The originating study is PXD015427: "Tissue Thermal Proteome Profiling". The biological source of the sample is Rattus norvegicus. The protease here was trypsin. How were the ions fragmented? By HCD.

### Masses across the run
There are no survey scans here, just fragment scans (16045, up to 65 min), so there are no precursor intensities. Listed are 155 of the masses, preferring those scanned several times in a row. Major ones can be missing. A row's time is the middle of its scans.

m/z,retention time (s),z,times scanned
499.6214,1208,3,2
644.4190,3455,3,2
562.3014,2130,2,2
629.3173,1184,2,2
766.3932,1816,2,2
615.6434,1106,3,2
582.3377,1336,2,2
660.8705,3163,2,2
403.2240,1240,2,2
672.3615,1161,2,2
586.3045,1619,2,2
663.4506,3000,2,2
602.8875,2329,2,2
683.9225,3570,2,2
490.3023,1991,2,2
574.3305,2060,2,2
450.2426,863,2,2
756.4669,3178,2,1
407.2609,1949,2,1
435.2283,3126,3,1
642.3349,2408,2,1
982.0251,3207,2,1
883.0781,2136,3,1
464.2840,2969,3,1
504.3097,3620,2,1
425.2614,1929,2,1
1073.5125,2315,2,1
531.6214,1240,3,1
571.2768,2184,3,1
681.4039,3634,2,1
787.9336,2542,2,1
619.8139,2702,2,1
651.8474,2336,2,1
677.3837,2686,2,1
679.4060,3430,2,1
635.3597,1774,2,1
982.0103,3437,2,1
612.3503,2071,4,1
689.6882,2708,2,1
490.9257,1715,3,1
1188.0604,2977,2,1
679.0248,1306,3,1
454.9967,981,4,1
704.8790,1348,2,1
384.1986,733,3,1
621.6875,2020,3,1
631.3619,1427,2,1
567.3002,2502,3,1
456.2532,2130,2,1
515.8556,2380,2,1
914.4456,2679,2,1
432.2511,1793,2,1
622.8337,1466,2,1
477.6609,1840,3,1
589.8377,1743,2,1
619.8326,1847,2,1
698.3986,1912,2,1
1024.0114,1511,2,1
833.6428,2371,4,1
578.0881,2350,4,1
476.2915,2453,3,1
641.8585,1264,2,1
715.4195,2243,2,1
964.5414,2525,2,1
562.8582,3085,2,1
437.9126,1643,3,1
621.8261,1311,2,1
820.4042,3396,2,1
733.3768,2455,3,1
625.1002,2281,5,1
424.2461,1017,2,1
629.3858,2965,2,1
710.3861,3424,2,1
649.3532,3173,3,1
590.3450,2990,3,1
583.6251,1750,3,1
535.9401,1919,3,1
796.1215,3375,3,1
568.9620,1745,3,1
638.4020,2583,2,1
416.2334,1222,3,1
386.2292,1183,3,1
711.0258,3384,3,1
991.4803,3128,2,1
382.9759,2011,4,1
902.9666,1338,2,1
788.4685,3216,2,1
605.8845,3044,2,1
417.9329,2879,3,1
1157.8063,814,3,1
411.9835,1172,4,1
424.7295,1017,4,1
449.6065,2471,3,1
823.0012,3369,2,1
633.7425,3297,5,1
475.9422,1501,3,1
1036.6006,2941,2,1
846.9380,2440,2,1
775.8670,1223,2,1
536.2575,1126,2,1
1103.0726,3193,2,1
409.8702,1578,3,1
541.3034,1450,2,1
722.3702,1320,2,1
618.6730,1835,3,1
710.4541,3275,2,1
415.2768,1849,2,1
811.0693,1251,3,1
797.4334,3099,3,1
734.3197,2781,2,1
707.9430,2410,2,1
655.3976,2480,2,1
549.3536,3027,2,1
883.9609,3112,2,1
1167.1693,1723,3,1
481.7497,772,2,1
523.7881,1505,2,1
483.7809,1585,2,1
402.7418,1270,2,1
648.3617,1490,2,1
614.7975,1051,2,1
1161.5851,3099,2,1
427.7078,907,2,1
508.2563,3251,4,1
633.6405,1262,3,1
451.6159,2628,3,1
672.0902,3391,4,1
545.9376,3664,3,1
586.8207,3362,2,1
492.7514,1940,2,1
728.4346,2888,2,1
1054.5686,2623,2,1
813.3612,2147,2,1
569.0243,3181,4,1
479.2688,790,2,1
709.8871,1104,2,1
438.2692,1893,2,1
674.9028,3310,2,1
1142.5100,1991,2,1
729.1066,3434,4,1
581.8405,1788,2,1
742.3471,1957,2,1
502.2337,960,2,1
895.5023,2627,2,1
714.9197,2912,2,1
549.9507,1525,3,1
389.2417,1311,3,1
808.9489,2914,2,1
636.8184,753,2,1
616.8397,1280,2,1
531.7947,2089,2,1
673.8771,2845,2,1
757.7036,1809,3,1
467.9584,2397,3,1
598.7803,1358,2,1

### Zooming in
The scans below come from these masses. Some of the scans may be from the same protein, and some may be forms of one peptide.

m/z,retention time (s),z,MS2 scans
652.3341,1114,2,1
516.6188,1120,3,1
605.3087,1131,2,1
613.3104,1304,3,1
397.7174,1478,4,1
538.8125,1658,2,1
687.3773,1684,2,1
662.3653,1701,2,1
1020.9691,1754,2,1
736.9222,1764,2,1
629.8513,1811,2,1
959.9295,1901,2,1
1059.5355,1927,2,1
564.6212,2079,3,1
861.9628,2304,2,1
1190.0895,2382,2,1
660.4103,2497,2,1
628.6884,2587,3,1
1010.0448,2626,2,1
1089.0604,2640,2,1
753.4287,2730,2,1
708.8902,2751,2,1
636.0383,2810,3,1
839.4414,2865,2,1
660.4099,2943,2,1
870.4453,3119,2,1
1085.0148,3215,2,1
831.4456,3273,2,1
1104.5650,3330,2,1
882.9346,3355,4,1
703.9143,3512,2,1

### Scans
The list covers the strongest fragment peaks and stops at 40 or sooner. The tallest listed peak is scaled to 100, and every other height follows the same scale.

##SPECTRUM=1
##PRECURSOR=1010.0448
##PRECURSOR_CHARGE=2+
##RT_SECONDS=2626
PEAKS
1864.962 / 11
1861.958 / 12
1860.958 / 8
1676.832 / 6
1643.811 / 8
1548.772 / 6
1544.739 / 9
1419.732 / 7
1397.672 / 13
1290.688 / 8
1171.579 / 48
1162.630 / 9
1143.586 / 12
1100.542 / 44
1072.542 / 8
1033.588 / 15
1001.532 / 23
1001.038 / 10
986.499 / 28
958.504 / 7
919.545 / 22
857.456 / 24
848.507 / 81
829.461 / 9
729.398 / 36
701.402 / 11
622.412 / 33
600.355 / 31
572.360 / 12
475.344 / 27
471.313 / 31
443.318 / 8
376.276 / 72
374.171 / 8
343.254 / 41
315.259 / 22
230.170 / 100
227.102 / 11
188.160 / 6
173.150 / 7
Top hit: (+229.16)-LQEEQENAPEFVK(+229.16) (prob. 0.99)
Protein: Protein FAM107B (Fam107b, Q5U4F3)
Fragment annotation: 227.102 -> internal PE; 230.170 -> intact tag; 315.259 -> a1; 343.254 -> b1; 374.171 -> internal PEF; 376.276 -> y1; 443.318 -> a2; 471.313 -> b2; 475.344 -> y2; 572.360 -> a3; 600.355 -> b3; 622.412 -> y3; 701.402 -> a4; 729.398 -> b4; 829.461 -> a5; 848.507 -> y5; 857.456 -> b5; 919.545 -> y6; 958.504 -> a6; 986.499 -> b6; 1001.038 -> precursor-H2O++; 1001.532 -> precursor-NH3++; 1033.588 -> y7; 1072.542 -> a7; 1100.542 -> b7; 1143.586 -> a8; 1162.630 -> y8; 1171.579 -> b8; 1290.688 -> y9; 1397.672 -> b10; 1419.732 -> y10; 1544.739 -> b11; 1548.772 -> y11; 1643.811 -> b12; 1676.832 -> y12

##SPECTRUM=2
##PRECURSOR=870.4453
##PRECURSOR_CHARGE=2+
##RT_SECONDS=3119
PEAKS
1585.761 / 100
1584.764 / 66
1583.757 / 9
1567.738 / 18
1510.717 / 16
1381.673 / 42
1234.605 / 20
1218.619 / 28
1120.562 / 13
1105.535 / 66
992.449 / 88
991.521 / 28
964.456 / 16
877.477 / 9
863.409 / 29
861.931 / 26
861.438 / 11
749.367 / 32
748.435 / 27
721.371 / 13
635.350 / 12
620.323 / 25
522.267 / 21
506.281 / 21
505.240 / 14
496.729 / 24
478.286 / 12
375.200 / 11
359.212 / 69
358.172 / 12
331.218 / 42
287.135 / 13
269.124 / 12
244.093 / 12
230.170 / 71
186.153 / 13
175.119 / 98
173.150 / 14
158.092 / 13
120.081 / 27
Top hit: (+229.16)-EFNENELIFAER (prob. 0.99)
Protein: GTPase IMAP family member 4 (Gimap4, Q8K3K9)
Fragment annotation: 120.081 -> imm. F; 158.092 -> y1-NH3; 175.119 -> y1; 230.170 -> intact tag; 244.093 -> internal NE; 287.135 -> y2-NH3; 331.218 -> a1; 358.172 -> y3-NH3; 359.212 -> b1; 375.200 -> y3; 478.286 -> a2; 505.240 -> y4-NH3; 506.281 -> b2; 522.267 -> y4; 620.323 -> b3; 635.350 -> y5; 721.371 -> a4; 748.435 -> y6; 749.367 -> b4; 861.438 -> precursor-H2O++; 861.931 -> precursor-NH3++; 863.409 -> b5; 877.477 -> y7; 964.456 -> a6; 991.521 -> y8; 992.449 -> b6; 1105.535 -> b7; 1120.562 -> y9; 1218.619 -> b8; 1234.605 -> y10; 1381.673 -> y11

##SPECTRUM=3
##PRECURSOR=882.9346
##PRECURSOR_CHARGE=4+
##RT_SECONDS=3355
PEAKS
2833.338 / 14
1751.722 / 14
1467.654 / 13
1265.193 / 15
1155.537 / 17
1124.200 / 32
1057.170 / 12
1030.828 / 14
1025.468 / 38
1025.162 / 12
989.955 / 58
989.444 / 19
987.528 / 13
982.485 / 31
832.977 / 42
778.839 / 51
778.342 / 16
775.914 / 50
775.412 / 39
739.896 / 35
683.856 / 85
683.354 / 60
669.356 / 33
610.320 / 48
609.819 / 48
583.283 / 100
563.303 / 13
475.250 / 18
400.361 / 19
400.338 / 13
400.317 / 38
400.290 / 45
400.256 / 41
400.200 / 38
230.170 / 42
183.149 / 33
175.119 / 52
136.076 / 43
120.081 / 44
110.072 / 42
Top hit: (+229.16)-EGFREEIQFIAPIPDRAEWGEEDSGYTR via the M+2 peak (prob. 0.90)
Protein: Synemin (Synm, G3V9G5)
Fragment annotation: 120.081 -> imm. F; 136.076 -> imm. Y; 175.119 -> y1; 230.170 -> intact tag; 563.303 -> b3; 583.283 -> y5; 609.819 -> b8++; 610.320 -> b8++ M+1; 683.354 -> b9++; 683.856 -> b9++ M+1; 739.896 -> b10++; 775.412 -> b11++; 775.914 -> b11++ M+1; 778.342 -> y13++; 778.839 -> y13++ M+1; 989.444 -> y17++

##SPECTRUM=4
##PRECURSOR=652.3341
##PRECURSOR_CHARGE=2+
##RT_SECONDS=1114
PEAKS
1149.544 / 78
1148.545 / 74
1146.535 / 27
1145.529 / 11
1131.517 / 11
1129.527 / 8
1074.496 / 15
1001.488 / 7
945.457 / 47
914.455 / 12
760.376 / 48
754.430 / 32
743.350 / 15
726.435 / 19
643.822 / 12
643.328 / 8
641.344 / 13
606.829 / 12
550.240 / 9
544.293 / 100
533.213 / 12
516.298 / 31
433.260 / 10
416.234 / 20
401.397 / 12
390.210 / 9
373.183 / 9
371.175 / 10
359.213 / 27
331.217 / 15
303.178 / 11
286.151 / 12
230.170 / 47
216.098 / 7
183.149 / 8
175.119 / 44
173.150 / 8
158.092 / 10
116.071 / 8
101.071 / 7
Top hit: (+229.16)-EGQPIC(+57.02)SQR (prob. 0.99)
Protein: Integrin beta-3 (Itgb3, Q8R2H2)
Fragment annotation: 101.071 -> imm. Q; 158.092 -> y1-NH3; 175.119 -> y1; 216.098 -> internal SQ; 230.170 -> intact tag; 286.151 -> y2-NH3; 303.178 -> y2; 331.217 -> a1; 359.213 -> b1; 371.175 -> internal PIC(+57.02); 373.183 -> y3-NH3; 390.210 -> y3; 416.234 -> b2; 516.298 -> a3; 533.213 -> y4-NH3; 544.293 -> b3; 550.240 -> y4; 641.344 -> b4; 643.328 -> precursor-H2O++; 643.822 -> precursor-NH3++; 726.435 -> a5; 743.350 -> y6-NH3; 754.430 -> b5; 760.376 -> y6; 914.455 -> b6; 945.457 -> y8; 1001.488 -> b7

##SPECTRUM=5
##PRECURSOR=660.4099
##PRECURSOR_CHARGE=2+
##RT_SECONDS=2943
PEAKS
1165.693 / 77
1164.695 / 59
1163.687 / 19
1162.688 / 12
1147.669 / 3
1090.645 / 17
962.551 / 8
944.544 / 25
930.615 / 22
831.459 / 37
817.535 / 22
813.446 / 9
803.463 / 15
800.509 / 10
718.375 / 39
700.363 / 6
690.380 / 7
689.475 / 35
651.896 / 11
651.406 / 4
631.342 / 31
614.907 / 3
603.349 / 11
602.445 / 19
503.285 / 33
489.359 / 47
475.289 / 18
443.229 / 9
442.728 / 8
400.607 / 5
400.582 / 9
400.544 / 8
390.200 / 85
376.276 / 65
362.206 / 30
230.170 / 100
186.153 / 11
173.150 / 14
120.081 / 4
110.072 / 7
Top hit: (+229.16)-C(+57.02)IQSILK(+229.16) (prob. 0.99)
Protein: Nuclear pore complex protein Nup88 (Nup88, O08658)
Fragment annotation: 230.170 -> intact tag; 362.206 -> a1; 376.276 -> y1; 390.200 -> b1; 475.289 -> a2; 489.359 -> y2; 503.285 -> b2; 602.445 -> y3; 603.349 -> a3; 631.342 -> b3; 651.406 -> precursor-H2O++; 651.896 -> precursor-NH3++; 689.475 -> y4; 690.380 -> a4; 700.363 -> b4-H2O; 718.375 -> b4; 800.509 -> y5-NH3; 803.463 -> a5; 813.446 -> b5-H2O; 817.535 -> y5; 831.459 -> b5; 930.615 -> y6; 944.544 -> b6

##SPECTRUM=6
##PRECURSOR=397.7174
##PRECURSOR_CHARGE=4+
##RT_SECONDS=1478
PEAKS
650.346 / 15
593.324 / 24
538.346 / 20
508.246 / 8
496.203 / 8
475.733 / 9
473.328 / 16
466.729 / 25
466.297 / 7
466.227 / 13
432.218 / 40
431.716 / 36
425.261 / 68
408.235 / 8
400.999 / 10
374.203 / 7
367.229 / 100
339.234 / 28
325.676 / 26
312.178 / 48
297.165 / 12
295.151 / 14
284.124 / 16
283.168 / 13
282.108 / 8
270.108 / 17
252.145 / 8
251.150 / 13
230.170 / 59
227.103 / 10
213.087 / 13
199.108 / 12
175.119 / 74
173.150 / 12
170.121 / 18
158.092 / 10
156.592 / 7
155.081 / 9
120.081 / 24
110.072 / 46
Top hit: (+229.16)-HPEGPDSTILHR (prob. 0.99)
Protein: Formylglycine-generating enzyme (Sumf1, A6IBK9)
Fragment annotation: 110.072 -> imm. H; 155.081 -> internal GP; 156.592 -> y2++; 158.092 -> y1-NH3; 175.119 -> y1; 199.108 -> internal PE-CO; 213.087 -> internal PD; 227.103 -> internal PE; 230.170 -> intact tag; 251.150 -> internal LH; 270.108 -> internal GPD; 284.124 -> internal PEG; 295.151 -> y2-NH3; 297.165 -> b3++; 312.178 -> y2; 325.676 -> b4++; 339.234 -> a1; 367.229 -> b1; 374.203 -> b5++; 408.235 -> y3-NH3; 425.261 -> y3; 431.716 -> b6++; 432.218 -> b6++ M+1; 466.227 -> b7-H2O++; 496.203 -> internal PEGPD; 538.346 -> y4; 593.324 -> b3; 650.346 -> b4

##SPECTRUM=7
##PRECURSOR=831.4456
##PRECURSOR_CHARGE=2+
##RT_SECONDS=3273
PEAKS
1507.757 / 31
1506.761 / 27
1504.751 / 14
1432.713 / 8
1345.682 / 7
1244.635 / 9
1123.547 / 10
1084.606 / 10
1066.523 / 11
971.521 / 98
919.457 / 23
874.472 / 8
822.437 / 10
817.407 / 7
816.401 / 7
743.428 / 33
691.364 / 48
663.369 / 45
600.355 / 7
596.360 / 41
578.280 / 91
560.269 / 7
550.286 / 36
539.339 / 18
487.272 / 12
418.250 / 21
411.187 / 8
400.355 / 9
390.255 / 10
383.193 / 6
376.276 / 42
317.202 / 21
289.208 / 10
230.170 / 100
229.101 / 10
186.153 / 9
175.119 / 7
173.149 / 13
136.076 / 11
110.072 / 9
Top hit: (+229.16)-STC(+57.02)LPMFGYK(+229.16) (prob. 0.99)
Protein: Integrin beta-3 (Itgb3, Q8R2H2)
Fragment annotation: 136.076 -> imm. Y; 229.101 -> internal PM; 230.170 -> intact tag; 289.208 -> a1; 317.202 -> b1; 376.276 -> y1; 390.255 -> a2; 418.250 -> b2; 539.339 -> y2; 550.286 -> a3; 560.269 -> b3-H2O; 578.280 -> b3; 596.360 -> y3; 663.369 -> a4; 691.364 -> b4; 743.428 -> y4; 822.437 -> precursor-H2O++; 874.472 -> y5; 919.457 -> b6; 971.521 -> y6; 1066.523 -> b7; 1084.606 -> y7; 1123.547 -> b8; 1244.635 -> y8; 1345.682 -> y9

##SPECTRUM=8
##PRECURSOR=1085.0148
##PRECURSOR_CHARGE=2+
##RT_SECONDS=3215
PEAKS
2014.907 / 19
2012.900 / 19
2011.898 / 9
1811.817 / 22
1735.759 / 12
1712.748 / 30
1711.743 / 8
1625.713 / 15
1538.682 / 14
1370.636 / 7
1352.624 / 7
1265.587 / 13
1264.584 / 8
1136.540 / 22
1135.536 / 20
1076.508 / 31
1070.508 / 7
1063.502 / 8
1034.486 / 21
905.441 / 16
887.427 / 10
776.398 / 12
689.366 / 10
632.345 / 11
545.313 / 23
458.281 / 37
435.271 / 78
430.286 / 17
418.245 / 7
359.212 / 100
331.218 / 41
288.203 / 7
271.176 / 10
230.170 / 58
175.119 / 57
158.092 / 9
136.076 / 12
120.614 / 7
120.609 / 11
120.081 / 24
Top hit: (+229.16)-EVSSGSEETFSYSDFLR (prob. 0.99)
Protein: Allograft inflammatory factor 1 (Aif1, P55009)
Fragment annotation: 120.081 -> imm. F; 136.076 -> imm. Y; 158.092 -> y1-NH3; 175.119 -> y1; 230.170 -> intact tag; 271.176 -> y2-NH3; 288.203 -> y2; 331.218 -> a1; 359.212 -> b1; 418.245 -> y3-NH3; 430.286 -> a2; 435.271 -> y3; 458.281 -> b2; 545.313 -> b3; 632.345 -> b4; 689.366 -> b5; 776.398 -> b6; 887.427 -> y7; 905.441 -> b7; 1034.486 -> b8; 1076.508 -> precursor-NH3++; 1135.536 -> b9; 1136.540 -> b9 M+1; 1264.584 -> y10; 1265.587 -> y10 M+1; 1711.743 -> y15

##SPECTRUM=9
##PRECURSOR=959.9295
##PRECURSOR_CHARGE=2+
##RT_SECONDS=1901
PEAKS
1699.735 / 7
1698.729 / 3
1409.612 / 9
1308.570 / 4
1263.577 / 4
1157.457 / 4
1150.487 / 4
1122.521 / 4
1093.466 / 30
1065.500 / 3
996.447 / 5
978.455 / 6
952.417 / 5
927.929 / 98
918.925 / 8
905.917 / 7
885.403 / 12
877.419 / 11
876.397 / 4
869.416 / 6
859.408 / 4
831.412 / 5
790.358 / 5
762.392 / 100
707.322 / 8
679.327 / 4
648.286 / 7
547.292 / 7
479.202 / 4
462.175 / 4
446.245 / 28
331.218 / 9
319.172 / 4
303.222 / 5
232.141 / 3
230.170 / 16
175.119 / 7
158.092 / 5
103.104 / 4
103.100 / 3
Top hit: (+229.16)-TDTC(+57.02)M(+15.99)STN(+0.98)GLLC(+57.02)SGR (prob. 0.99)
Protein: Integrin beta-3 (Itgb3, Q8R2H2)
Fragment annotation: 158.092 -> y1-NH3; 175.119 -> y1; 230.170 -> intact tag; 232.141 -> y2; 303.222 -> a1; 319.172 -> y3; 331.218 -> b1; 446.245 -> b2; 462.175 -> y4-NH3; 479.202 -> y4; 547.292 -> b3; 679.327 -> a4; 707.322 -> b4; 762.392 -> y7; 790.358 -> b5-CH4SO; 859.408 -> y8-H2O; 877.419 -> y8; 927.929 -> precursor-CH4SO++; 1065.500 -> y10; 1093.466 -> b8-CH4SO; 1150.487 -> b9-CH4SO; 1157.457 -> b8; 1263.577 -> b10-CH4SO; 1308.570 -> y12-CH4SO; 1409.612 -> y13-CH4SO

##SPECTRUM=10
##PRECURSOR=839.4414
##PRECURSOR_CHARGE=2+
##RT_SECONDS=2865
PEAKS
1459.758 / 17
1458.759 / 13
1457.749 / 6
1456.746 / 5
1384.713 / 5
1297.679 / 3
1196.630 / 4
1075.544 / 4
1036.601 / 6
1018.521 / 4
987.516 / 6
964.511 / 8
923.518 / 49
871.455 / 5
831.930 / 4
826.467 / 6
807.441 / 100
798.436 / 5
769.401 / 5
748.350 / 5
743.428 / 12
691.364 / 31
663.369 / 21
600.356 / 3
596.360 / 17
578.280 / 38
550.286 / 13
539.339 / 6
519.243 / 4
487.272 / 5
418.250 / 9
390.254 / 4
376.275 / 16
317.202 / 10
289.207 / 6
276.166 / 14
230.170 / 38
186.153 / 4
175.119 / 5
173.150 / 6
Compared with scan 7, the neutral mass is about 15.99 Da heavier. The peaks in common include that scan's b1, b2, b3, b4, y1, y2, y3 and y4. Moved by the same mass: scan 7's y6 to 987.516.
Top hit: (+229.16)-STC(+57.02)LPM(+15.99)FGYK(+229.16) (prob. 0.99)
Protein: Integrin beta-3 (Itgb3, Q8R2H2)
Fragment annotation: 230.170 -> intact tag; 289.207 -> a1; 317.202 -> b1; 376.275 -> y1; 390.254 -> a2; 418.250 -> b2; 539.339 -> y2; 550.286 -> a3; 578.280 -> b3; 596.360 -> y3; 663.369 -> a4; 691.364 -> b4; 743.428 -> y4; 807.441 -> precursor-CH4SO++; 826.467 -> y5-CH4SO; 871.455 -> b6-CH4SO; 923.518 -> y6-CH4SO; 987.516 -> y6; 1018.521 -> b7-CH4SO; 1036.601 -> y7-CH4SO; 1075.544 -> b8-CH4SO; 1196.630 -> y8-CH4SO; 1297.679 -> y9-CH4SO

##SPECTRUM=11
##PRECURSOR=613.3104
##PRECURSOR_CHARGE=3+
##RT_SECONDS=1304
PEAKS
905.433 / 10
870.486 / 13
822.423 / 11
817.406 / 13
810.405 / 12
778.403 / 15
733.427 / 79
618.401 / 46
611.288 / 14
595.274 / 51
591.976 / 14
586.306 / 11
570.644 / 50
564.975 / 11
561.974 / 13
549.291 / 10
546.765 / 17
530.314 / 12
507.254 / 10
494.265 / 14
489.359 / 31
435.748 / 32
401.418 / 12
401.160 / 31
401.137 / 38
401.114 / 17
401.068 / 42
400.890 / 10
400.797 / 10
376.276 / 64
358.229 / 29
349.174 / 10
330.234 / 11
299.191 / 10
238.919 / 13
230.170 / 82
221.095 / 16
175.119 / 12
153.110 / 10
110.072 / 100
Top hit: (+229.16)-QATM(+15.99)M(+15.99)GSHDELK(+229.16) (prob. 0.99)
Protein: DNA-directed RNA polymerase I subunit RPA1 (Polr1a, O54889)
Fragment annotation: 110.072 -> imm. H; 230.170 -> intact tag; 330.234 -> a1; 358.229 -> b1; 376.276 -> y1; 435.748 -> y5++; 489.359 -> y2; 530.314 -> b3; 591.976 -> precursor-CH4SO+++; 618.401 -> y3; 733.427 -> y4; 817.406 -> b6-CH4SO; 870.486 -> y5

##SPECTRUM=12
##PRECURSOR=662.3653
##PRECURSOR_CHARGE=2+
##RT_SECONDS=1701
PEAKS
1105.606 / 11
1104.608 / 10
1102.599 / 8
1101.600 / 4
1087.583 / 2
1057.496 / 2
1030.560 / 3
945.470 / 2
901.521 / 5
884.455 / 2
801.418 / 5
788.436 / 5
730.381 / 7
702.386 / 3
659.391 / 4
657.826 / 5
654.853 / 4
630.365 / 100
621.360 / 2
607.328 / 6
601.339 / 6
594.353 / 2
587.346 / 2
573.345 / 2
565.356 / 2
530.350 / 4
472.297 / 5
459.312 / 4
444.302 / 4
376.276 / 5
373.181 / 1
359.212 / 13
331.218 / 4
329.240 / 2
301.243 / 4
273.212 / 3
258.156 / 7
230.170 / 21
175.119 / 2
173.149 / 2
Top hit: (+229.16)-EIEEAM(+15.99)K(+229.16) (prob. 0.99)
Protein: Serine and arginine rich splicing factor 11 (Srsf11, A0ABK0LAC0)
Fragment annotation: 230.170 -> intact tag; 331.218 -> a1; 359.212 -> b1; 376.276 -> y1; 444.302 -> a2; 459.312 -> y2-CH4SO; 472.297 -> b2; 530.350 -> y3-CH4SO; 573.345 -> a3; 594.353 -> y3; 601.339 -> b3; 630.365 -> precursor-CH4SO++; 659.391 -> y4-CH4SO; 702.386 -> a4; 730.381 -> b4; 788.436 -> y5-CH4SO; 801.418 -> b5; 884.455 -> b6-CH4SO; 901.521 -> y6-CH4SO

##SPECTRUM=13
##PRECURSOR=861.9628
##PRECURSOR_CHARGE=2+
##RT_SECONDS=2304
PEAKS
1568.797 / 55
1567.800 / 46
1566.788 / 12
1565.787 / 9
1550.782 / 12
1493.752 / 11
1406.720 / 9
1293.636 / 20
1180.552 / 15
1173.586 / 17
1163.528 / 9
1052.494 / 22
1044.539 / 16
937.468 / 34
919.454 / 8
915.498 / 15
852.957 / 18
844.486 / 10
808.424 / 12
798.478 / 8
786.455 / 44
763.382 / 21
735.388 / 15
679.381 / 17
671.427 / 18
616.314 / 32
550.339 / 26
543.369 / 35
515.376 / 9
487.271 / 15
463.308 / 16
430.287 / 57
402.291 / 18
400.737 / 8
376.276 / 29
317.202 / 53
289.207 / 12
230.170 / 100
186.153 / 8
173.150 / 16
Top hit: (+229.16)-SLLQDEEESSK(+229.16) (prob. 0.99)
Protein: Protein sel-1 homolog 1 (Sel1l, Q80Z70)
Fragment annotation: 230.170 -> intact tag; 289.207 -> a1; 317.202 -> b1; 376.276 -> y1; 402.291 -> a2; 430.287 -> b2; 463.308 -> y2; 515.376 -> a3; 543.369 -> b3; 550.339 -> y3; 671.427 -> b4; 679.381 -> y4; 786.455 -> b5; 808.424 -> y5; 852.957 -> precursor-H2O++; 915.498 -> b6; 919.454 -> y6-H2O; 937.468 -> y6; 1044.539 -> b7; 1052.494 -> y7; 1163.528 -> y8-NH3; 1173.586 -> b8; 1180.552 -> y8; 1293.636 -> y9; 1406.720 -> y10

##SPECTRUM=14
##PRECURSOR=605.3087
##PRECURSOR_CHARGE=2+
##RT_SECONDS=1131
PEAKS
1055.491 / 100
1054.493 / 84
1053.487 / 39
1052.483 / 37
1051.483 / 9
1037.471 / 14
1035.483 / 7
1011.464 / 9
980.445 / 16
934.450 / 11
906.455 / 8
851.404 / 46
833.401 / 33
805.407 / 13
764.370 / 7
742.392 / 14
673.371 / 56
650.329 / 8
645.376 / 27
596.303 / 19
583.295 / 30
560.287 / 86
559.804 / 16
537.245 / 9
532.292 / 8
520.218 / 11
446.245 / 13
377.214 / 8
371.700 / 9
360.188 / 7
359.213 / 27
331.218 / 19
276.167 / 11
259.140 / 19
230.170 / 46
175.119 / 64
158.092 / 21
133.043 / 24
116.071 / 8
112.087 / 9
Top hit: (+229.16)-ESNIC(+57.02)TTR (prob. 0.99)
Protein: Integrin beta-3 (Itgb3, Q8R2H2)
Fragment annotation: 112.087 -> imm. R-NH3; 133.043 -> imm. C(cam); 158.092 -> y1-NH3; 175.119 -> y1; 230.170 -> intact tag; 259.140 -> y2-NH3; 276.167 -> y2; 331.218 -> a1; 359.213 -> b1; 360.188 -> y3-NH3; 377.214 -> y3; 446.245 -> b2; 520.218 -> y4-NH3; 532.292 -> a3; 537.245 -> y4; 560.287 -> b3; 596.303 -> precursor-H2O++; 645.376 -> a4; 650.329 -> y5; 673.371 -> b4; 764.370 -> y6; 805.407 -> a5; 833.401 -> b5; 851.404 -> y7; 906.455 -> a6; 934.450 -> b6

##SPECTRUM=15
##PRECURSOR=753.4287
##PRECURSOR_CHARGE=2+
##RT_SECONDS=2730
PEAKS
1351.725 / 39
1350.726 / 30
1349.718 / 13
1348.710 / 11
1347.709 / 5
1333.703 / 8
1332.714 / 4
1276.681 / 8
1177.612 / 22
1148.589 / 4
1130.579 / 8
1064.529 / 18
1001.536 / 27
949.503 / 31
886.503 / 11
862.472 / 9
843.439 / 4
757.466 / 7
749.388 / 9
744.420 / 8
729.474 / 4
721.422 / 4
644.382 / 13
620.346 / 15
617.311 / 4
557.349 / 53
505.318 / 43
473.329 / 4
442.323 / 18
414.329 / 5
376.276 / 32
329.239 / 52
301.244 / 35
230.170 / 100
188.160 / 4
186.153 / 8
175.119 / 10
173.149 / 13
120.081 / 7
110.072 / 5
Top hit: (+229.16)-VIDSLEDEK(+229.16) (prob. 0.99)
Protein: Synemin (Synm, G3V9G5)
Fragment annotation: 230.170 -> intact tag; 301.244 -> a1; 329.239 -> b1; 376.276 -> y1; 414.329 -> a2; 442.323 -> b2; 505.318 -> y2; 557.349 -> b3; 620.346 -> y3; 644.382 -> b4; 729.474 -> a5; 744.420 -> precursor-H2O++; 749.388 -> y4; 757.466 -> b5; 862.472 -> y5; 886.503 -> b6; 949.503 -> y6; 1001.536 -> b7; 1064.529 -> y7; 1130.579 -> b8; 1177.612 -> y8

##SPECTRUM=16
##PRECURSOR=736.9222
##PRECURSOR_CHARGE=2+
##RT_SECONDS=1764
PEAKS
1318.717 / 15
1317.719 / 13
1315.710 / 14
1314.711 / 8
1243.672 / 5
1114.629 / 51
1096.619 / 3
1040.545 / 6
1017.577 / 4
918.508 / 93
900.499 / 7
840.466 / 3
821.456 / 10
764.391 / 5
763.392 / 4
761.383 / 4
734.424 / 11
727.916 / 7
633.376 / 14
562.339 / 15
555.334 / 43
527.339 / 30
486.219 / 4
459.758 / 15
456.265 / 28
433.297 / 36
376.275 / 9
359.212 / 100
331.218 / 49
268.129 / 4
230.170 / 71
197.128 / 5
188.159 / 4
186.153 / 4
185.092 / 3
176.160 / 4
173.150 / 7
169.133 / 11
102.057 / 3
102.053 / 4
Top hit: (+229.16)-EPVPSTAEGK(+229.16) (prob. 0.99)
Protein: Caveolae-associated protein 2 (Cavin2, Q66H98)
Fragment annotation: 169.133 -> internal PV-CO; 185.092 -> internal PS; 197.128 -> internal PV; 230.170 -> intact tag; 331.218 -> a1; 359.212 -> b1; 376.275 -> y1; 433.297 -> y2; 456.265 -> b2; 459.758 -> y7++; 486.219 -> internal PSTAE; 527.339 -> a3; 555.334 -> b3; 562.339 -> y3; 633.376 -> y4; 727.916 -> precursor-H2O++; 734.424 -> y5; 821.456 -> y6; 840.466 -> b6; 900.499 -> y7-H2O; 918.508 -> y7; 1017.577 -> y8; 1040.545 -> b8; 1096.619 -> y9-H2O; 1114.629 -> y9

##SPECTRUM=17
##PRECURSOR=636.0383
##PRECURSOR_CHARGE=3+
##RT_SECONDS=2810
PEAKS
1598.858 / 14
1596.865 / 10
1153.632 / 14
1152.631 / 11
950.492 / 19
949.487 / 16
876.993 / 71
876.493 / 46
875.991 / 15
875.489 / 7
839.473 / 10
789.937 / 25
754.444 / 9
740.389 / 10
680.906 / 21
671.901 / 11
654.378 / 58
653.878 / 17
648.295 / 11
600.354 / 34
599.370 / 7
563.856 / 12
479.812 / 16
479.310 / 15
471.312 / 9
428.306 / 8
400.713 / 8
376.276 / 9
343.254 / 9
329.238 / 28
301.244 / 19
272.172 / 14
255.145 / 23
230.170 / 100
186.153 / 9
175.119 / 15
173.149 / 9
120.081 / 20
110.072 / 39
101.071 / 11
Top hit: (+229.16)-VVGDK(+229.16)PAFSFQPR (prob. 0.99)
Protein: Serine--tRNA ligase, mitochondrial (Sars2, D3ZM09)
Fragment annotation: 101.071 -> imm. Q; 120.081 -> imm. F; 175.119 -> y1; 230.170 -> intact tag; 255.145 -> y2-NH3; 272.172 -> y2; 301.244 -> a1; 329.238 -> b1; 428.306 -> b2; 479.310 -> b5++; 479.812 -> b5++ M+1; 600.354 -> b4; 653.878 -> y9++; 949.487 -> y8

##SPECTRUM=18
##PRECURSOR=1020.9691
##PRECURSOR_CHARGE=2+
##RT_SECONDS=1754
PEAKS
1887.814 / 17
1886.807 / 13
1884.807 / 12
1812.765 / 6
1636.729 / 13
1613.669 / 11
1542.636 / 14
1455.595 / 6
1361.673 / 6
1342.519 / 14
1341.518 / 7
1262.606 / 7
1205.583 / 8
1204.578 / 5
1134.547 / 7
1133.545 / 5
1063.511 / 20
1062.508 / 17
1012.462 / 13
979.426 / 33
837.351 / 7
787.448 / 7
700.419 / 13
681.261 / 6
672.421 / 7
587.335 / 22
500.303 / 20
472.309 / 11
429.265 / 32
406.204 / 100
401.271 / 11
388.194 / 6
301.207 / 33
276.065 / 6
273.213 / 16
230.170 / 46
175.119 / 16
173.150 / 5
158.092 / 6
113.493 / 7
Top hit: (+229.16)-AQASLSC(+57.02)DAAGVC(+57.02)DGSSR (prob. 0.99)
Protein: Toll-like receptor 2 (Tlr2, A0ABK0LEB1)
Fragment annotation: 158.092 -> y1-NH3; 175.119 -> y1; 230.170 -> intact tag; 273.213 -> a1; 276.065 -> internal C(+57.02)D; 301.207 -> b1; 388.194 -> y4-H2O; 401.271 -> a2; 406.204 -> y4; 429.265 -> b2; 472.309 -> a3; 500.303 -> b3; 587.335 -> b4; 672.421 -> a5; 681.261 -> y6; 700.419 -> b5; 787.448 -> b6; 837.351 -> y8; 979.426 -> y10; 1012.462 -> precursor-NH3++; 1062.508 -> b8; 1063.511 -> b8 M+1; 1133.545 -> b9; 1134.547 -> b9 M+1; 1204.578 -> b10; 1341.518 -> y13

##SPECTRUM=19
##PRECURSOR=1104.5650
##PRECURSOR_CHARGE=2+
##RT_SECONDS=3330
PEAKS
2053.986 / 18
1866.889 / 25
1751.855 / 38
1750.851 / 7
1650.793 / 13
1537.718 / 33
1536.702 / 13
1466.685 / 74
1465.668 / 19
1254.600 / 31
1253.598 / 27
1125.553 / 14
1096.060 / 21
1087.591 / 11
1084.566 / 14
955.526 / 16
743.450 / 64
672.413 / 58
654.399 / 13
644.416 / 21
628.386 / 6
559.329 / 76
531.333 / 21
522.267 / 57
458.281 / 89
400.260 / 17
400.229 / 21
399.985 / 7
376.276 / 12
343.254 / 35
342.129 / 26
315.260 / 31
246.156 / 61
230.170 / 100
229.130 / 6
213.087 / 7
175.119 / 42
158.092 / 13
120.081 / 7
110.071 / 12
Top hit: (+229.16)-IDTIAPDEITVSSDFEAR (prob. 0.99)
Protein: Ephrin type-A receptor 2 (Epha2, D3ZBN3)
Fragment annotation: 120.081 -> imm. F; 158.092 -> y1-NH3; 175.119 -> y1; 213.087 -> internal PD; 229.130 -> y2-NH3; 230.170 -> intact tag; 246.156 -> y2; 315.260 -> a1; 342.129 -> internal PDE; 343.254 -> b1; 458.281 -> b2; 522.267 -> y4; 531.333 -> a3; 559.329 -> b3; 644.416 -> a4; 654.399 -> b4-H2O; 672.413 -> b4; 743.450 -> b5; 955.526 -> b7; 1084.566 -> b8; 1096.060 -> precursor-NH3++; 1253.598 -> y11; 1254.600 -> y11 M+1; 1465.668 -> y13; 1750.851 -> y16

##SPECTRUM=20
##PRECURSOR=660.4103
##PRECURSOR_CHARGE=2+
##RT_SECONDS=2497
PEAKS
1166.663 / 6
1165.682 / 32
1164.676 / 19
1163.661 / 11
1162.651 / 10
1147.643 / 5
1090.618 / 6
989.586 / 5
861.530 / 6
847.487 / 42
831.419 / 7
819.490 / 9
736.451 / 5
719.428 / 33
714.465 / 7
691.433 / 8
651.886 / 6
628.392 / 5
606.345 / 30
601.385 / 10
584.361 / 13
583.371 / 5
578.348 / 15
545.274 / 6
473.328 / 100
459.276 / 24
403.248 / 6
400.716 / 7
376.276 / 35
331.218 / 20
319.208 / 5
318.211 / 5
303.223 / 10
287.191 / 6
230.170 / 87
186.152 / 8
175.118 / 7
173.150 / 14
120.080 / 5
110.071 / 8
Top hit: (+229.16)-TQFLQPK(+229.16) (prob. 0.99)
Protein: DNA-directed RNA polymerase I subunit RPA1 (Polr1a, O54889)
Fragment annotation: 120.080 -> imm. F; 230.170 -> intact tag; 303.223 -> a1; 331.218 -> b1; 376.276 -> y1; 459.276 -> b2; 473.328 -> y2; 578.348 -> a3; 584.361 -> y3-NH3; 601.385 -> y3; 606.345 -> b3; 691.433 -> a4; 714.465 -> y4; 719.428 -> b4; 819.490 -> a5; 847.487 -> b5

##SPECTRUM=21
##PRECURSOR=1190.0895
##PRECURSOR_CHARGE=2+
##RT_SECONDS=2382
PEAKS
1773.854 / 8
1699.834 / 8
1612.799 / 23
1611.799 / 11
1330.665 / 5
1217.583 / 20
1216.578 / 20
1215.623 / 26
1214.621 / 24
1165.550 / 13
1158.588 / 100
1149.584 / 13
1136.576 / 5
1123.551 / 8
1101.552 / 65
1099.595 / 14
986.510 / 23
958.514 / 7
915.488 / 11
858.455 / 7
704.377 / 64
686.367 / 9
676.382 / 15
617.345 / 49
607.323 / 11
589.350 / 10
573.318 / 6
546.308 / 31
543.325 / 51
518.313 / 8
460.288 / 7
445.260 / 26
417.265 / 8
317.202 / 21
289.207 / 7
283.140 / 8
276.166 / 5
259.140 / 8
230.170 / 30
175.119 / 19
Top hit: (+229.16)-SQTASPGQIN(+0.98)GEGSLDM(+15.99)LATR (prob. 0.99)
Protein: PDZ and LIM domain protein 2 (Pdlim2, Q6AYD6)
Fragment annotation: 175.119 -> y1; 230.170 -> intact tag; 259.140 -> y2-NH3; 276.166 -> y2; 283.140 -> internal PGQ; 289.207 -> a1; 317.202 -> b1; 417.265 -> a2; 445.260 -> b2; 460.288 -> y4; 518.313 -> a3; 543.325 -> y5-CH4SO; 546.308 -> b3; 589.350 -> a4; 607.323 -> y5; 617.345 -> b4; 676.382 -> a5; 686.367 -> b5-H2O; 704.377 -> b5; 858.455 -> b7; 915.488 -> y9-CH4SO; 958.514 -> a8; 986.510 -> b8; 1099.595 -> b9; 1101.552 -> y11-CH4SO; 1165.550 -> y11; 1214.621 -> b10; 1215.623 -> b10 M+1; 1216.578 -> y12-CH4SO; 1217.583 -> y12-CH4SO M+1; 1611.799 -> y16-CH4SO

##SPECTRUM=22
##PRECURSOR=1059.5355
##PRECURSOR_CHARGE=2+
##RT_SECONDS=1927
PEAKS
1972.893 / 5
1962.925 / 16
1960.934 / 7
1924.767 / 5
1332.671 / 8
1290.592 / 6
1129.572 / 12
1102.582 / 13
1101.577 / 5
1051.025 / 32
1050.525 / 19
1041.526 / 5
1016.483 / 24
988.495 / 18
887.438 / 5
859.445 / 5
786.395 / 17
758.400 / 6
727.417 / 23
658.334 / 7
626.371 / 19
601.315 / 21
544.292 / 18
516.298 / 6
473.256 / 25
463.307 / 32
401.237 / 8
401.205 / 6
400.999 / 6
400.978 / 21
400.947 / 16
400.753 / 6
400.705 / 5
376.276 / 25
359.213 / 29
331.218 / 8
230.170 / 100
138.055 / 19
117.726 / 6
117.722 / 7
Top hit: (+229.16)-ENAGGQTEIC(+57.02)TTYSK(+229.16) via the M+1 peak (prob. 0.99)
Protein: Phagosome assembly factor 1 (Phaf1, O08654)
Fragment annotation: 230.170 -> intact tag; 331.218 -> a1; 359.213 -> b1; 376.276 -> y1; 463.307 -> y2; 473.256 -> b2; 516.298 -> a3; 544.292 -> b3; 601.315 -> b4; 626.371 -> y3; 658.334 -> b5; 727.417 -> y4; 758.400 -> a6; 786.395 -> b6; 859.445 -> a7; 887.438 -> b7; 988.495 -> y6; 1016.483 -> b8; 1050.525 -> precursor-NH3++; 1051.025 -> precursor-NH3++ M+1; 1101.577 -> y7; 1102.582 -> y7 M+1; 1129.572 -> b9

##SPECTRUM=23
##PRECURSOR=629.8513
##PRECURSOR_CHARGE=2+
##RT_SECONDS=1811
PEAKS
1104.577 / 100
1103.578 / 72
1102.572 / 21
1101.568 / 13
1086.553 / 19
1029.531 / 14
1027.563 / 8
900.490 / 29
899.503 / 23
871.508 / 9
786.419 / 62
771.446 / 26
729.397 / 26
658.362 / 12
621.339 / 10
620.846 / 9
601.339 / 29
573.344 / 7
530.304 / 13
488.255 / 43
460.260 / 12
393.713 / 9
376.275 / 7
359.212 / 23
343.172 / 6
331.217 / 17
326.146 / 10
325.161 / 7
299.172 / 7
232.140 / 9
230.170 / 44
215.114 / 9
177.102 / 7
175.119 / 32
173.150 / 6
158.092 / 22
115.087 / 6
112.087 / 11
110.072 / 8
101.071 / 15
Top hit: (+229.16)-EEIQGLQGR (prob. 0.99)
Protein: Fibrinogen-like 2 (Fgl2, A6K5C1)
Fragment annotation: 101.071 -> imm. Q; 112.087 -> imm. R-NH3; 158.092 -> y1-NH3; 175.119 -> y1; 215.114 -> y2-NH3; 230.170 -> intact tag; 232.140 -> y2; 299.172 -> internal IQG; 331.217 -> a1; 343.172 -> y3-NH3; 359.212 -> b1; 460.260 -> a2; 488.255 -> b2; 530.304 -> y5; 573.344 -> a3; 601.339 -> b3; 620.846 -> precursor-H2O++; 621.339 -> precursor-NH3++; 658.362 -> y6; 729.397 -> b4; 771.446 -> y7; 786.419 -> b5; 871.508 -> a6; 899.503 -> b6; 900.490 -> y8; 1027.563 -> b7

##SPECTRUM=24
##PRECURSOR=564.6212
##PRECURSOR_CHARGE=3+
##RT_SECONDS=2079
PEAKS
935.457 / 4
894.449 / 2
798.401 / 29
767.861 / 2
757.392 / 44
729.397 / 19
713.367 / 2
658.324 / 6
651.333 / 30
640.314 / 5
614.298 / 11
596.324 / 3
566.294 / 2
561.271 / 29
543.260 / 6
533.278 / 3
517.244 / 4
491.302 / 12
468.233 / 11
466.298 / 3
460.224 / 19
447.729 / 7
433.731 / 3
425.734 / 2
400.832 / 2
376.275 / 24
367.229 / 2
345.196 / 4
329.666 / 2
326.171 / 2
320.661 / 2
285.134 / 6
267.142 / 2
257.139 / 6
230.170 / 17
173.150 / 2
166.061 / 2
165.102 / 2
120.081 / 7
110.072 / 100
Top hit: (+229.16)-DDTPVHFC(+57.02)DK(+229.16) (prob. 0.99)
Protein: E3 ubiquitin-protein ligase Hakai (Cbll1, A0ABK0LJ47)
Fragment annotation: 110.072 -> imm. H; 120.081 -> imm. F; 230.170 -> intact tag; 257.139 -> internal HF-CO; 285.134 -> internal HF; 326.171 -> y3++; 345.196 -> b1; 376.275 -> y1; 447.729 -> b6++; 460.224 -> b2; 468.233 -> y5++; 491.302 -> y2; 533.278 -> a3; 543.260 -> b3-H2O; 561.271 -> b3; 566.294 -> y7++; 640.314 -> b4-H2O; 651.333 -> y3; 658.324 -> b4; 729.397 -> a5; 757.392 -> b5; 798.401 -> y4; 894.449 -> b6; 935.457 -> y5

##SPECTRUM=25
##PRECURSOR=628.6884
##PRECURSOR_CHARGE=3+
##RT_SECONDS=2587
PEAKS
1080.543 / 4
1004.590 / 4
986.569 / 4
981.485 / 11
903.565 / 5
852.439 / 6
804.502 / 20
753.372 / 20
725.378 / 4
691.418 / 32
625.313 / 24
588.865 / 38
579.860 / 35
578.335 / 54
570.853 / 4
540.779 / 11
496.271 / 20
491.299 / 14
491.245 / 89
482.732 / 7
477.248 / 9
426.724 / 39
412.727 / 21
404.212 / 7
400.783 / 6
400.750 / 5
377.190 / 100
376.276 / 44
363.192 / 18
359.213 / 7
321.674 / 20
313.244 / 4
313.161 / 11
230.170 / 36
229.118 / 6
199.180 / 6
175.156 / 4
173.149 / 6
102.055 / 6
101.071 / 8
Top hit: (+229.16)-EHEQVEVLLSDK(+229.16) (prob. 0.99)
Protein: alpha-1,2-Mannosidase (Edem3, A0A8I6AKY3)
Fragment annotation: 101.071 -> imm. Q; 102.055 -> imm. E; 229.118 -> internal VE; 230.170 -> intact tag; 313.161 -> b3++; 359.213 -> b1; 376.276 -> y1; 377.190 -> b4++; 426.724 -> b5++; 482.732 -> b6-NH3++; 491.245 -> b6++; 491.299 -> y2; 496.271 -> b2; 540.779 -> b7++; 578.335 -> y3; 625.313 -> b3; 691.418 -> y4; 725.378 -> a4; 753.372 -> b4; 804.502 -> y5; 852.439 -> b5; 903.565 -> y6; 981.485 -> b6; 1080.543 -> b7

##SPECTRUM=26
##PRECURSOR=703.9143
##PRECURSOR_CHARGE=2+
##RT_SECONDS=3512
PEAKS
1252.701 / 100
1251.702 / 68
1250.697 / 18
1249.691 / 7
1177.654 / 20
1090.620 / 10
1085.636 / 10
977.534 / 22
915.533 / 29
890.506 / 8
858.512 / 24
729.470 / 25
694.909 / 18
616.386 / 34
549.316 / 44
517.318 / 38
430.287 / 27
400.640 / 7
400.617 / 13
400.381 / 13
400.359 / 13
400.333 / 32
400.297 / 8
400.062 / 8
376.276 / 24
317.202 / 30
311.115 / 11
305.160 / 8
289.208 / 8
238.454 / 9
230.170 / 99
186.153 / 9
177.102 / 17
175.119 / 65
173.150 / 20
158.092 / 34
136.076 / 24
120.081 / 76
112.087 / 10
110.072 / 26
Top hit: (+229.16)-SLSVLEGLGFR (prob. 0.99)
Protein: Trafficking protein particle complex subunit 6A (Trappc6a, D4A3S0)
Fragment annotation: 112.087 -> imm. R-NH3; 120.081 -> imm. F; 158.092 -> y1-NH3; 175.119 -> y1; 230.170 -> intact tag; 289.208 -> a1; 305.160 -> y2-NH3; 317.202 -> b1; 430.287 -> b2; 517.318 -> b3; 549.316 -> y5; 616.386 -> b4; 694.909 -> precursor-H2O++; 729.470 -> b5; 858.512 -> b6; 890.506 -> y8; 915.533 -> b7; 977.534 -> y9; 1085.636 -> b9; 1090.620 -> y10

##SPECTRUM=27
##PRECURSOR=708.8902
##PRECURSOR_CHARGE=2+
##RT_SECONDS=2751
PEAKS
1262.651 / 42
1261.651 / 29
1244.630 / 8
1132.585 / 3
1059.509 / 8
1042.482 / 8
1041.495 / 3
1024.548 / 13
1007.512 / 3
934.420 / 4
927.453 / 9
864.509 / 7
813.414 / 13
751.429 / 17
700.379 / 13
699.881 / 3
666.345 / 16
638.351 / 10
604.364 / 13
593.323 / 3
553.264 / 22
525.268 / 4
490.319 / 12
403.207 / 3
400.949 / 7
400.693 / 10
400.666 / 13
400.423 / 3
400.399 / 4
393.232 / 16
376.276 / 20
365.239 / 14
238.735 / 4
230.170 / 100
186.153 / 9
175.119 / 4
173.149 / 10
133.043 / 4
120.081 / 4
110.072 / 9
Top hit: (+229.16)-YC(+57.02)LFNNK(+229.16) (prob. 0.99)
Protein: GTPase IMAP family member 4 (Gimap4, Q8K3K9)
Fragment annotation: 120.081 -> imm. F; 133.043 -> imm. C(cam); 230.170 -> intact tag; 365.239 -> a1; 376.276 -> y1; 393.232 -> b1; 490.319 -> y2; 525.268 -> a2; 553.264 -> b2; 604.364 -> y3; 638.351 -> a3; 666.345 -> b3; 699.881 -> precursor-H2O++; 700.379 -> precursor-NH3++; 751.429 -> y4; 813.414 -> b4; 864.509 -> y5; 927.453 -> b5; 1007.512 -> y6-NH3; 1024.548 -> y6; 1041.495 -> b6

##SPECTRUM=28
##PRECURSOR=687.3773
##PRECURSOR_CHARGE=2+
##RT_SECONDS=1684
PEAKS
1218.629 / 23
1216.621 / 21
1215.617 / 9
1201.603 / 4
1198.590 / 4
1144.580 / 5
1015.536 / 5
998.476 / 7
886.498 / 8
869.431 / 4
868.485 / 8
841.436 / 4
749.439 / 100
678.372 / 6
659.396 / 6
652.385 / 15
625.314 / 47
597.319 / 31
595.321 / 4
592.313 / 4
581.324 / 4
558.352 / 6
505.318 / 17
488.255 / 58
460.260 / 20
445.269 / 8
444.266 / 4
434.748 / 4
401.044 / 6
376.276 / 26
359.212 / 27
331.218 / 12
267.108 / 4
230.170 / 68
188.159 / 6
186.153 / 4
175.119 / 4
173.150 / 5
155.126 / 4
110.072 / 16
Top hit: (+229.16)-EEHPFEK(+229.16) (prob. 0.99)
Protein: Gamma-aminobutyric acid receptor-associated protein (Gabarap, P60517)
Fragment annotation: 110.072 -> imm. H; 230.170 -> intact tag; 267.108 -> internal EH; 331.218 -> a1; 359.212 -> b1; 376.276 -> y1; 434.748 -> y5-H2O++; 460.260 -> a2; 488.255 -> b2; 505.318 -> y2; 597.319 -> a3; 625.314 -> b3; 652.385 -> y3; 678.372 -> precursor-H2O++; 749.439 -> y4; 841.436 -> a5; 868.485 -> y5-H2O; 869.431 -> b5; 886.498 -> y5; 998.476 -> b6; 1015.536 -> y6

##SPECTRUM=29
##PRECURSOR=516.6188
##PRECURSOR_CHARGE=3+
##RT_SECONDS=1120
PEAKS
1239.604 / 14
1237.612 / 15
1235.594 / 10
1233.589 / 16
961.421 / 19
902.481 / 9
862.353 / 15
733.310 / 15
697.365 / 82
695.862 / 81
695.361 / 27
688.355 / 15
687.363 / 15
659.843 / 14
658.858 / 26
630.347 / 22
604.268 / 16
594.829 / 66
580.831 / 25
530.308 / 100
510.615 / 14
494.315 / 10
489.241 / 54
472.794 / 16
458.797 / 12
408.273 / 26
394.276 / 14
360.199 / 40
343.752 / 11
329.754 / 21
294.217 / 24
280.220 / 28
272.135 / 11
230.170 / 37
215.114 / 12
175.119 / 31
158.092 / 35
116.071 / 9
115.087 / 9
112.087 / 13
Top hit: (+229.16)-K(+229.16)VEEDEAGGR (prob. 0.99)
Protein: Ubiquitin recognition factor in ER-associated degradation protein 1 (Ufd1, Q9ES53)
Fragment annotation: 112.087 -> imm. R-NH3; 158.092 -> y1-NH3; 175.119 -> y1; 215.114 -> y2-NH3; 230.170 -> intact tag; 272.135 -> y3-NH3; 294.217 -> b1++; 343.752 -> b2++; 360.199 -> y4; 408.273 -> b3++; 472.794 -> b4++; 489.241 -> y5; 510.615 -> precursor-H2O+++; 530.308 -> b5++; 594.829 -> b6++; 604.268 -> y6; 630.347 -> b7++; 658.858 -> b8++; 687.363 -> b9++; 733.310 -> y7; 862.353 -> y8; 961.421 -> y9

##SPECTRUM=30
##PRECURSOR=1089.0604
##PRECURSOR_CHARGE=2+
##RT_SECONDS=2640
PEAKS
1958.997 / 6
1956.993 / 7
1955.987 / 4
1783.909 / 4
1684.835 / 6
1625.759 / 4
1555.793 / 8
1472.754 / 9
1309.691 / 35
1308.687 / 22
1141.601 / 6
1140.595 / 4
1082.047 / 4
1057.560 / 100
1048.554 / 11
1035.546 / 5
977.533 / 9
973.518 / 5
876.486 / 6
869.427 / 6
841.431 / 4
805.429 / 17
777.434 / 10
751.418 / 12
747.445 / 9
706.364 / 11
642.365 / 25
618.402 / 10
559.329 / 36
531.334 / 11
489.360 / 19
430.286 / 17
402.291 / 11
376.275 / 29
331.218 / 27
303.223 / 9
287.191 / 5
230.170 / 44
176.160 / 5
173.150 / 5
Top hit: (+229.16)-TVEM(+15.99)YPAYTEEELK(+229.16) (prob. 0.99)
Protein: Nucleobindin-1 (Nucb1, Q63083)
Fragment annotation: 230.170 -> intact tag; 303.223 -> a1; 331.218 -> b1; 376.275 -> y1; 402.291 -> a2; 430.286 -> b2; 489.360 -> y2; 531.334 -> a3; 559.329 -> b3; 618.402 -> y3; 642.365 -> b4-CH4SO; 706.364 -> b4; 747.445 -> y4; 805.429 -> b5-CH4SO; 841.431 -> a5; 869.427 -> b5; 876.486 -> y5; 973.518 -> b7-CH4SO; 977.533 -> y6; 1140.595 -> y7; 1141.601 -> y7 M+1; 1308.687 -> y9; 1309.691 -> y9 M+1

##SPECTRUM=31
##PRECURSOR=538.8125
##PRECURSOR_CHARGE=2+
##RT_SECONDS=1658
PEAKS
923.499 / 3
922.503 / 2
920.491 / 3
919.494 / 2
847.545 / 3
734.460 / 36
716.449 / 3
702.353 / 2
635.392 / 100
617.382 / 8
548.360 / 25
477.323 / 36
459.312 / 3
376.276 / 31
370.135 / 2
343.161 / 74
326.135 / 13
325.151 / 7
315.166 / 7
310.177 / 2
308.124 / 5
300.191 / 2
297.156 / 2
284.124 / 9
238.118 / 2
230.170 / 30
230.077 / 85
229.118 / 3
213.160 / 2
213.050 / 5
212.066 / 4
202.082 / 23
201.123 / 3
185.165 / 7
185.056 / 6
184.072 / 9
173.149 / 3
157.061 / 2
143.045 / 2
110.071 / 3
Top hit: NDLVSATK(+229.16) (prob. 0.99)
Protein: Inter-alpha-trypsin inhibitor heavy chain 2 (Itih2, A0A8I5ZVC4)
Fragment annotation: 185.165 -> internal LV-CO; 201.123 -> internal DL-CO; 202.082 -> a2; 212.066 -> b2-H2O; 213.050 -> b2-NH3; 213.160 -> internal LV; 229.118 -> internal DL; 230.077 -> b2; 230.170 -> intact tag; 300.191 -> internal LVS; 315.166 -> a3; 325.151 -> b3-H2O; 326.135 -> b3-NH3; 343.161 -> b3; 376.276 -> y1; 459.312 -> y2-H2O; 477.323 -> y2; 548.360 -> y3; 617.382 -> y4-H2O; 635.392 -> y4; 716.449 -> y5-H2O; 734.460 -> y5; 847.545 -> y6

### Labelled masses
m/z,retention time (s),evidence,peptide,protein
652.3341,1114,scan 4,(+229.16)-EGQPIC(+57.02)SQR,Itgb3
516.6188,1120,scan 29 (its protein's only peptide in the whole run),(+229.16)-K(+229.16)VEEDEAGGR,Ufd1 (rests on one peptide)
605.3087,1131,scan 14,(+229.16)-ESNIC(+57.02)TTR,Itgb3
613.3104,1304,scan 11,(+229.16)-QATM(+15.99)M(+15.99)GSHDELK(+229.16),Polr1a
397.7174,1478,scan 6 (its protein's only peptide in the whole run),(+229.16)-HPEGPDSTILHR,Sumf1 (rests on one peptide)
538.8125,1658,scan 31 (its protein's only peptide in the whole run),NDLVSATK(+229.16),Itih2 (rests on one peptide)
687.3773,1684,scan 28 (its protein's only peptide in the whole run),(+229.16)-EEHPFEK(+229.16),Gabarap (rests on one peptide)
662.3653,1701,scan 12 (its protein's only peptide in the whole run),(+229.16)-EIEEAM(+15.99)K(+229.16),Srsf11 (rests on one peptide)
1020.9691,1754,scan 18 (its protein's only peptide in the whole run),(+229.16)-AQASLSC(+57.02)DAAGVC(+57.02)DGSSR,Tlr2 (rests on one peptide)
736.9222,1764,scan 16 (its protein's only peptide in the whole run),(+229.16)-EPVPSTAEGK(+229.16),Cavin2 (rests on one peptide)
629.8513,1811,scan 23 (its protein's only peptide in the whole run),(+229.16)-EEIQGLQGR,Fgl2 (rests on one peptide)
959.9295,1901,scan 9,(+229.16)-TDTC(+57.02)M(+15.99)STN(+0.98)GLLC(+57.02)SGR,Itgb3
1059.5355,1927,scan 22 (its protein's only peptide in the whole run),(+229.16)-ENAGGQTEIC(+57.02)TTYSK(+229.16) via the M+1 peak,Phaf1 (rests on one peptide)
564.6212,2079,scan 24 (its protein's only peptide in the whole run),(+229.16)-DDTPVHFC(+57.02)DK(+229.16),Cbll1 (rests on one peptide)
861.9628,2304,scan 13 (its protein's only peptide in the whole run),(+229.16)-SLLQDEEESSK(+229.16),Sel1l (rests on one peptide)
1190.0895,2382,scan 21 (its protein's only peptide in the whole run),(+229.16)-SQTASPGQIN(+0.98)GEGSLDM(+15.99)LATR,Pdlim2 (rests on one peptide)
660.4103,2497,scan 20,(+229.16)-TQFLQPK(+229.16),Polr1a
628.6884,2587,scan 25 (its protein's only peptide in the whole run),(+229.16)-EHEQVEVLLSDK(+229.16),Edem3 (rests on one peptide)
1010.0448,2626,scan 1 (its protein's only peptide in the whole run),(+229.16)-LQEEQENAPEFVK(+229.16),Fam107b (rests on one peptide)
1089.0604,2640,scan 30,(+229.16)-TVEM(+15.99)YPAYTEEELK(+229.16),Nucb1
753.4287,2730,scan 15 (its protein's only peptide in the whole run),(+229.16)-VIDSLEDEK(+229.16),Synm (rests on one peptide)
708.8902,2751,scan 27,(+229.16)-YC(+57.02)LFNNK(+229.16),Gimap4
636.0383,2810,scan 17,(+229.16)-VVGDK(+229.16)PAFSFQPR,Sars2
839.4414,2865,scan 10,(+229.16)-STC(+57.02)LPM(+15.99)FGYK(+229.16),Itgb3
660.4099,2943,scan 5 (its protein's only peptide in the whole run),(+229.16)-C(+57.02)IQSILK(+229.16),Nup88 (rests on one peptide)
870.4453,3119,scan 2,(+229.16)-EFNENELIFAER,Gimap4
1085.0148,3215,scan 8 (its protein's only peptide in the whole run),(+229.16)-EVSSGSEETFSYSDFLR,Aif1 (rests on one peptide)
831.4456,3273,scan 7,(+229.16)-STC(+57.02)LPMFGYK(+229.16),Itgb3
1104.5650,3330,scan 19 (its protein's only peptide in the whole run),(+229.16)-IDTIAPDEITVSSDFEAR,Epha2 (rests on one peptide)
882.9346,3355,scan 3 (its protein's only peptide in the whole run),(+229.16)-EGFREEIQFIAPIPDRAEWGEEDSGYTR via the M+2 peak,Synm (rests on one peptide)
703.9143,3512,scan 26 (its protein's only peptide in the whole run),(+229.16)-SLSVLEGLGFR,Trappc6a (rests on one peptide)

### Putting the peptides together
- Scans 2 and 27: 2 peptides of GTPase IMAP family member 4 (Gimap4, Q8K3K9). These scans cover residues 186-192 and 282-293 of its 310 residues.
- Scans 3 and 15: 2 peptides of Synemin (Synm, G3V9G5). These scans cover residues 272-280 and 1267-1294 of its 1557 residues.
- Scans 4, 7, 9, 10 and 14: 4 peptides of Integrin beta-3 (Itgb3, Q8R2H2). These scans cover residues 26-33, 207-216, 515-523 and 589-603 of its 787 residues.
- Scans 11 and 20: 2 peptides of DNA-directed RNA polymerase I subunit RPA1 (Polr1a, O54889). These scans cover residues 1036-1042 and 1679-1690 of its 1716 residues.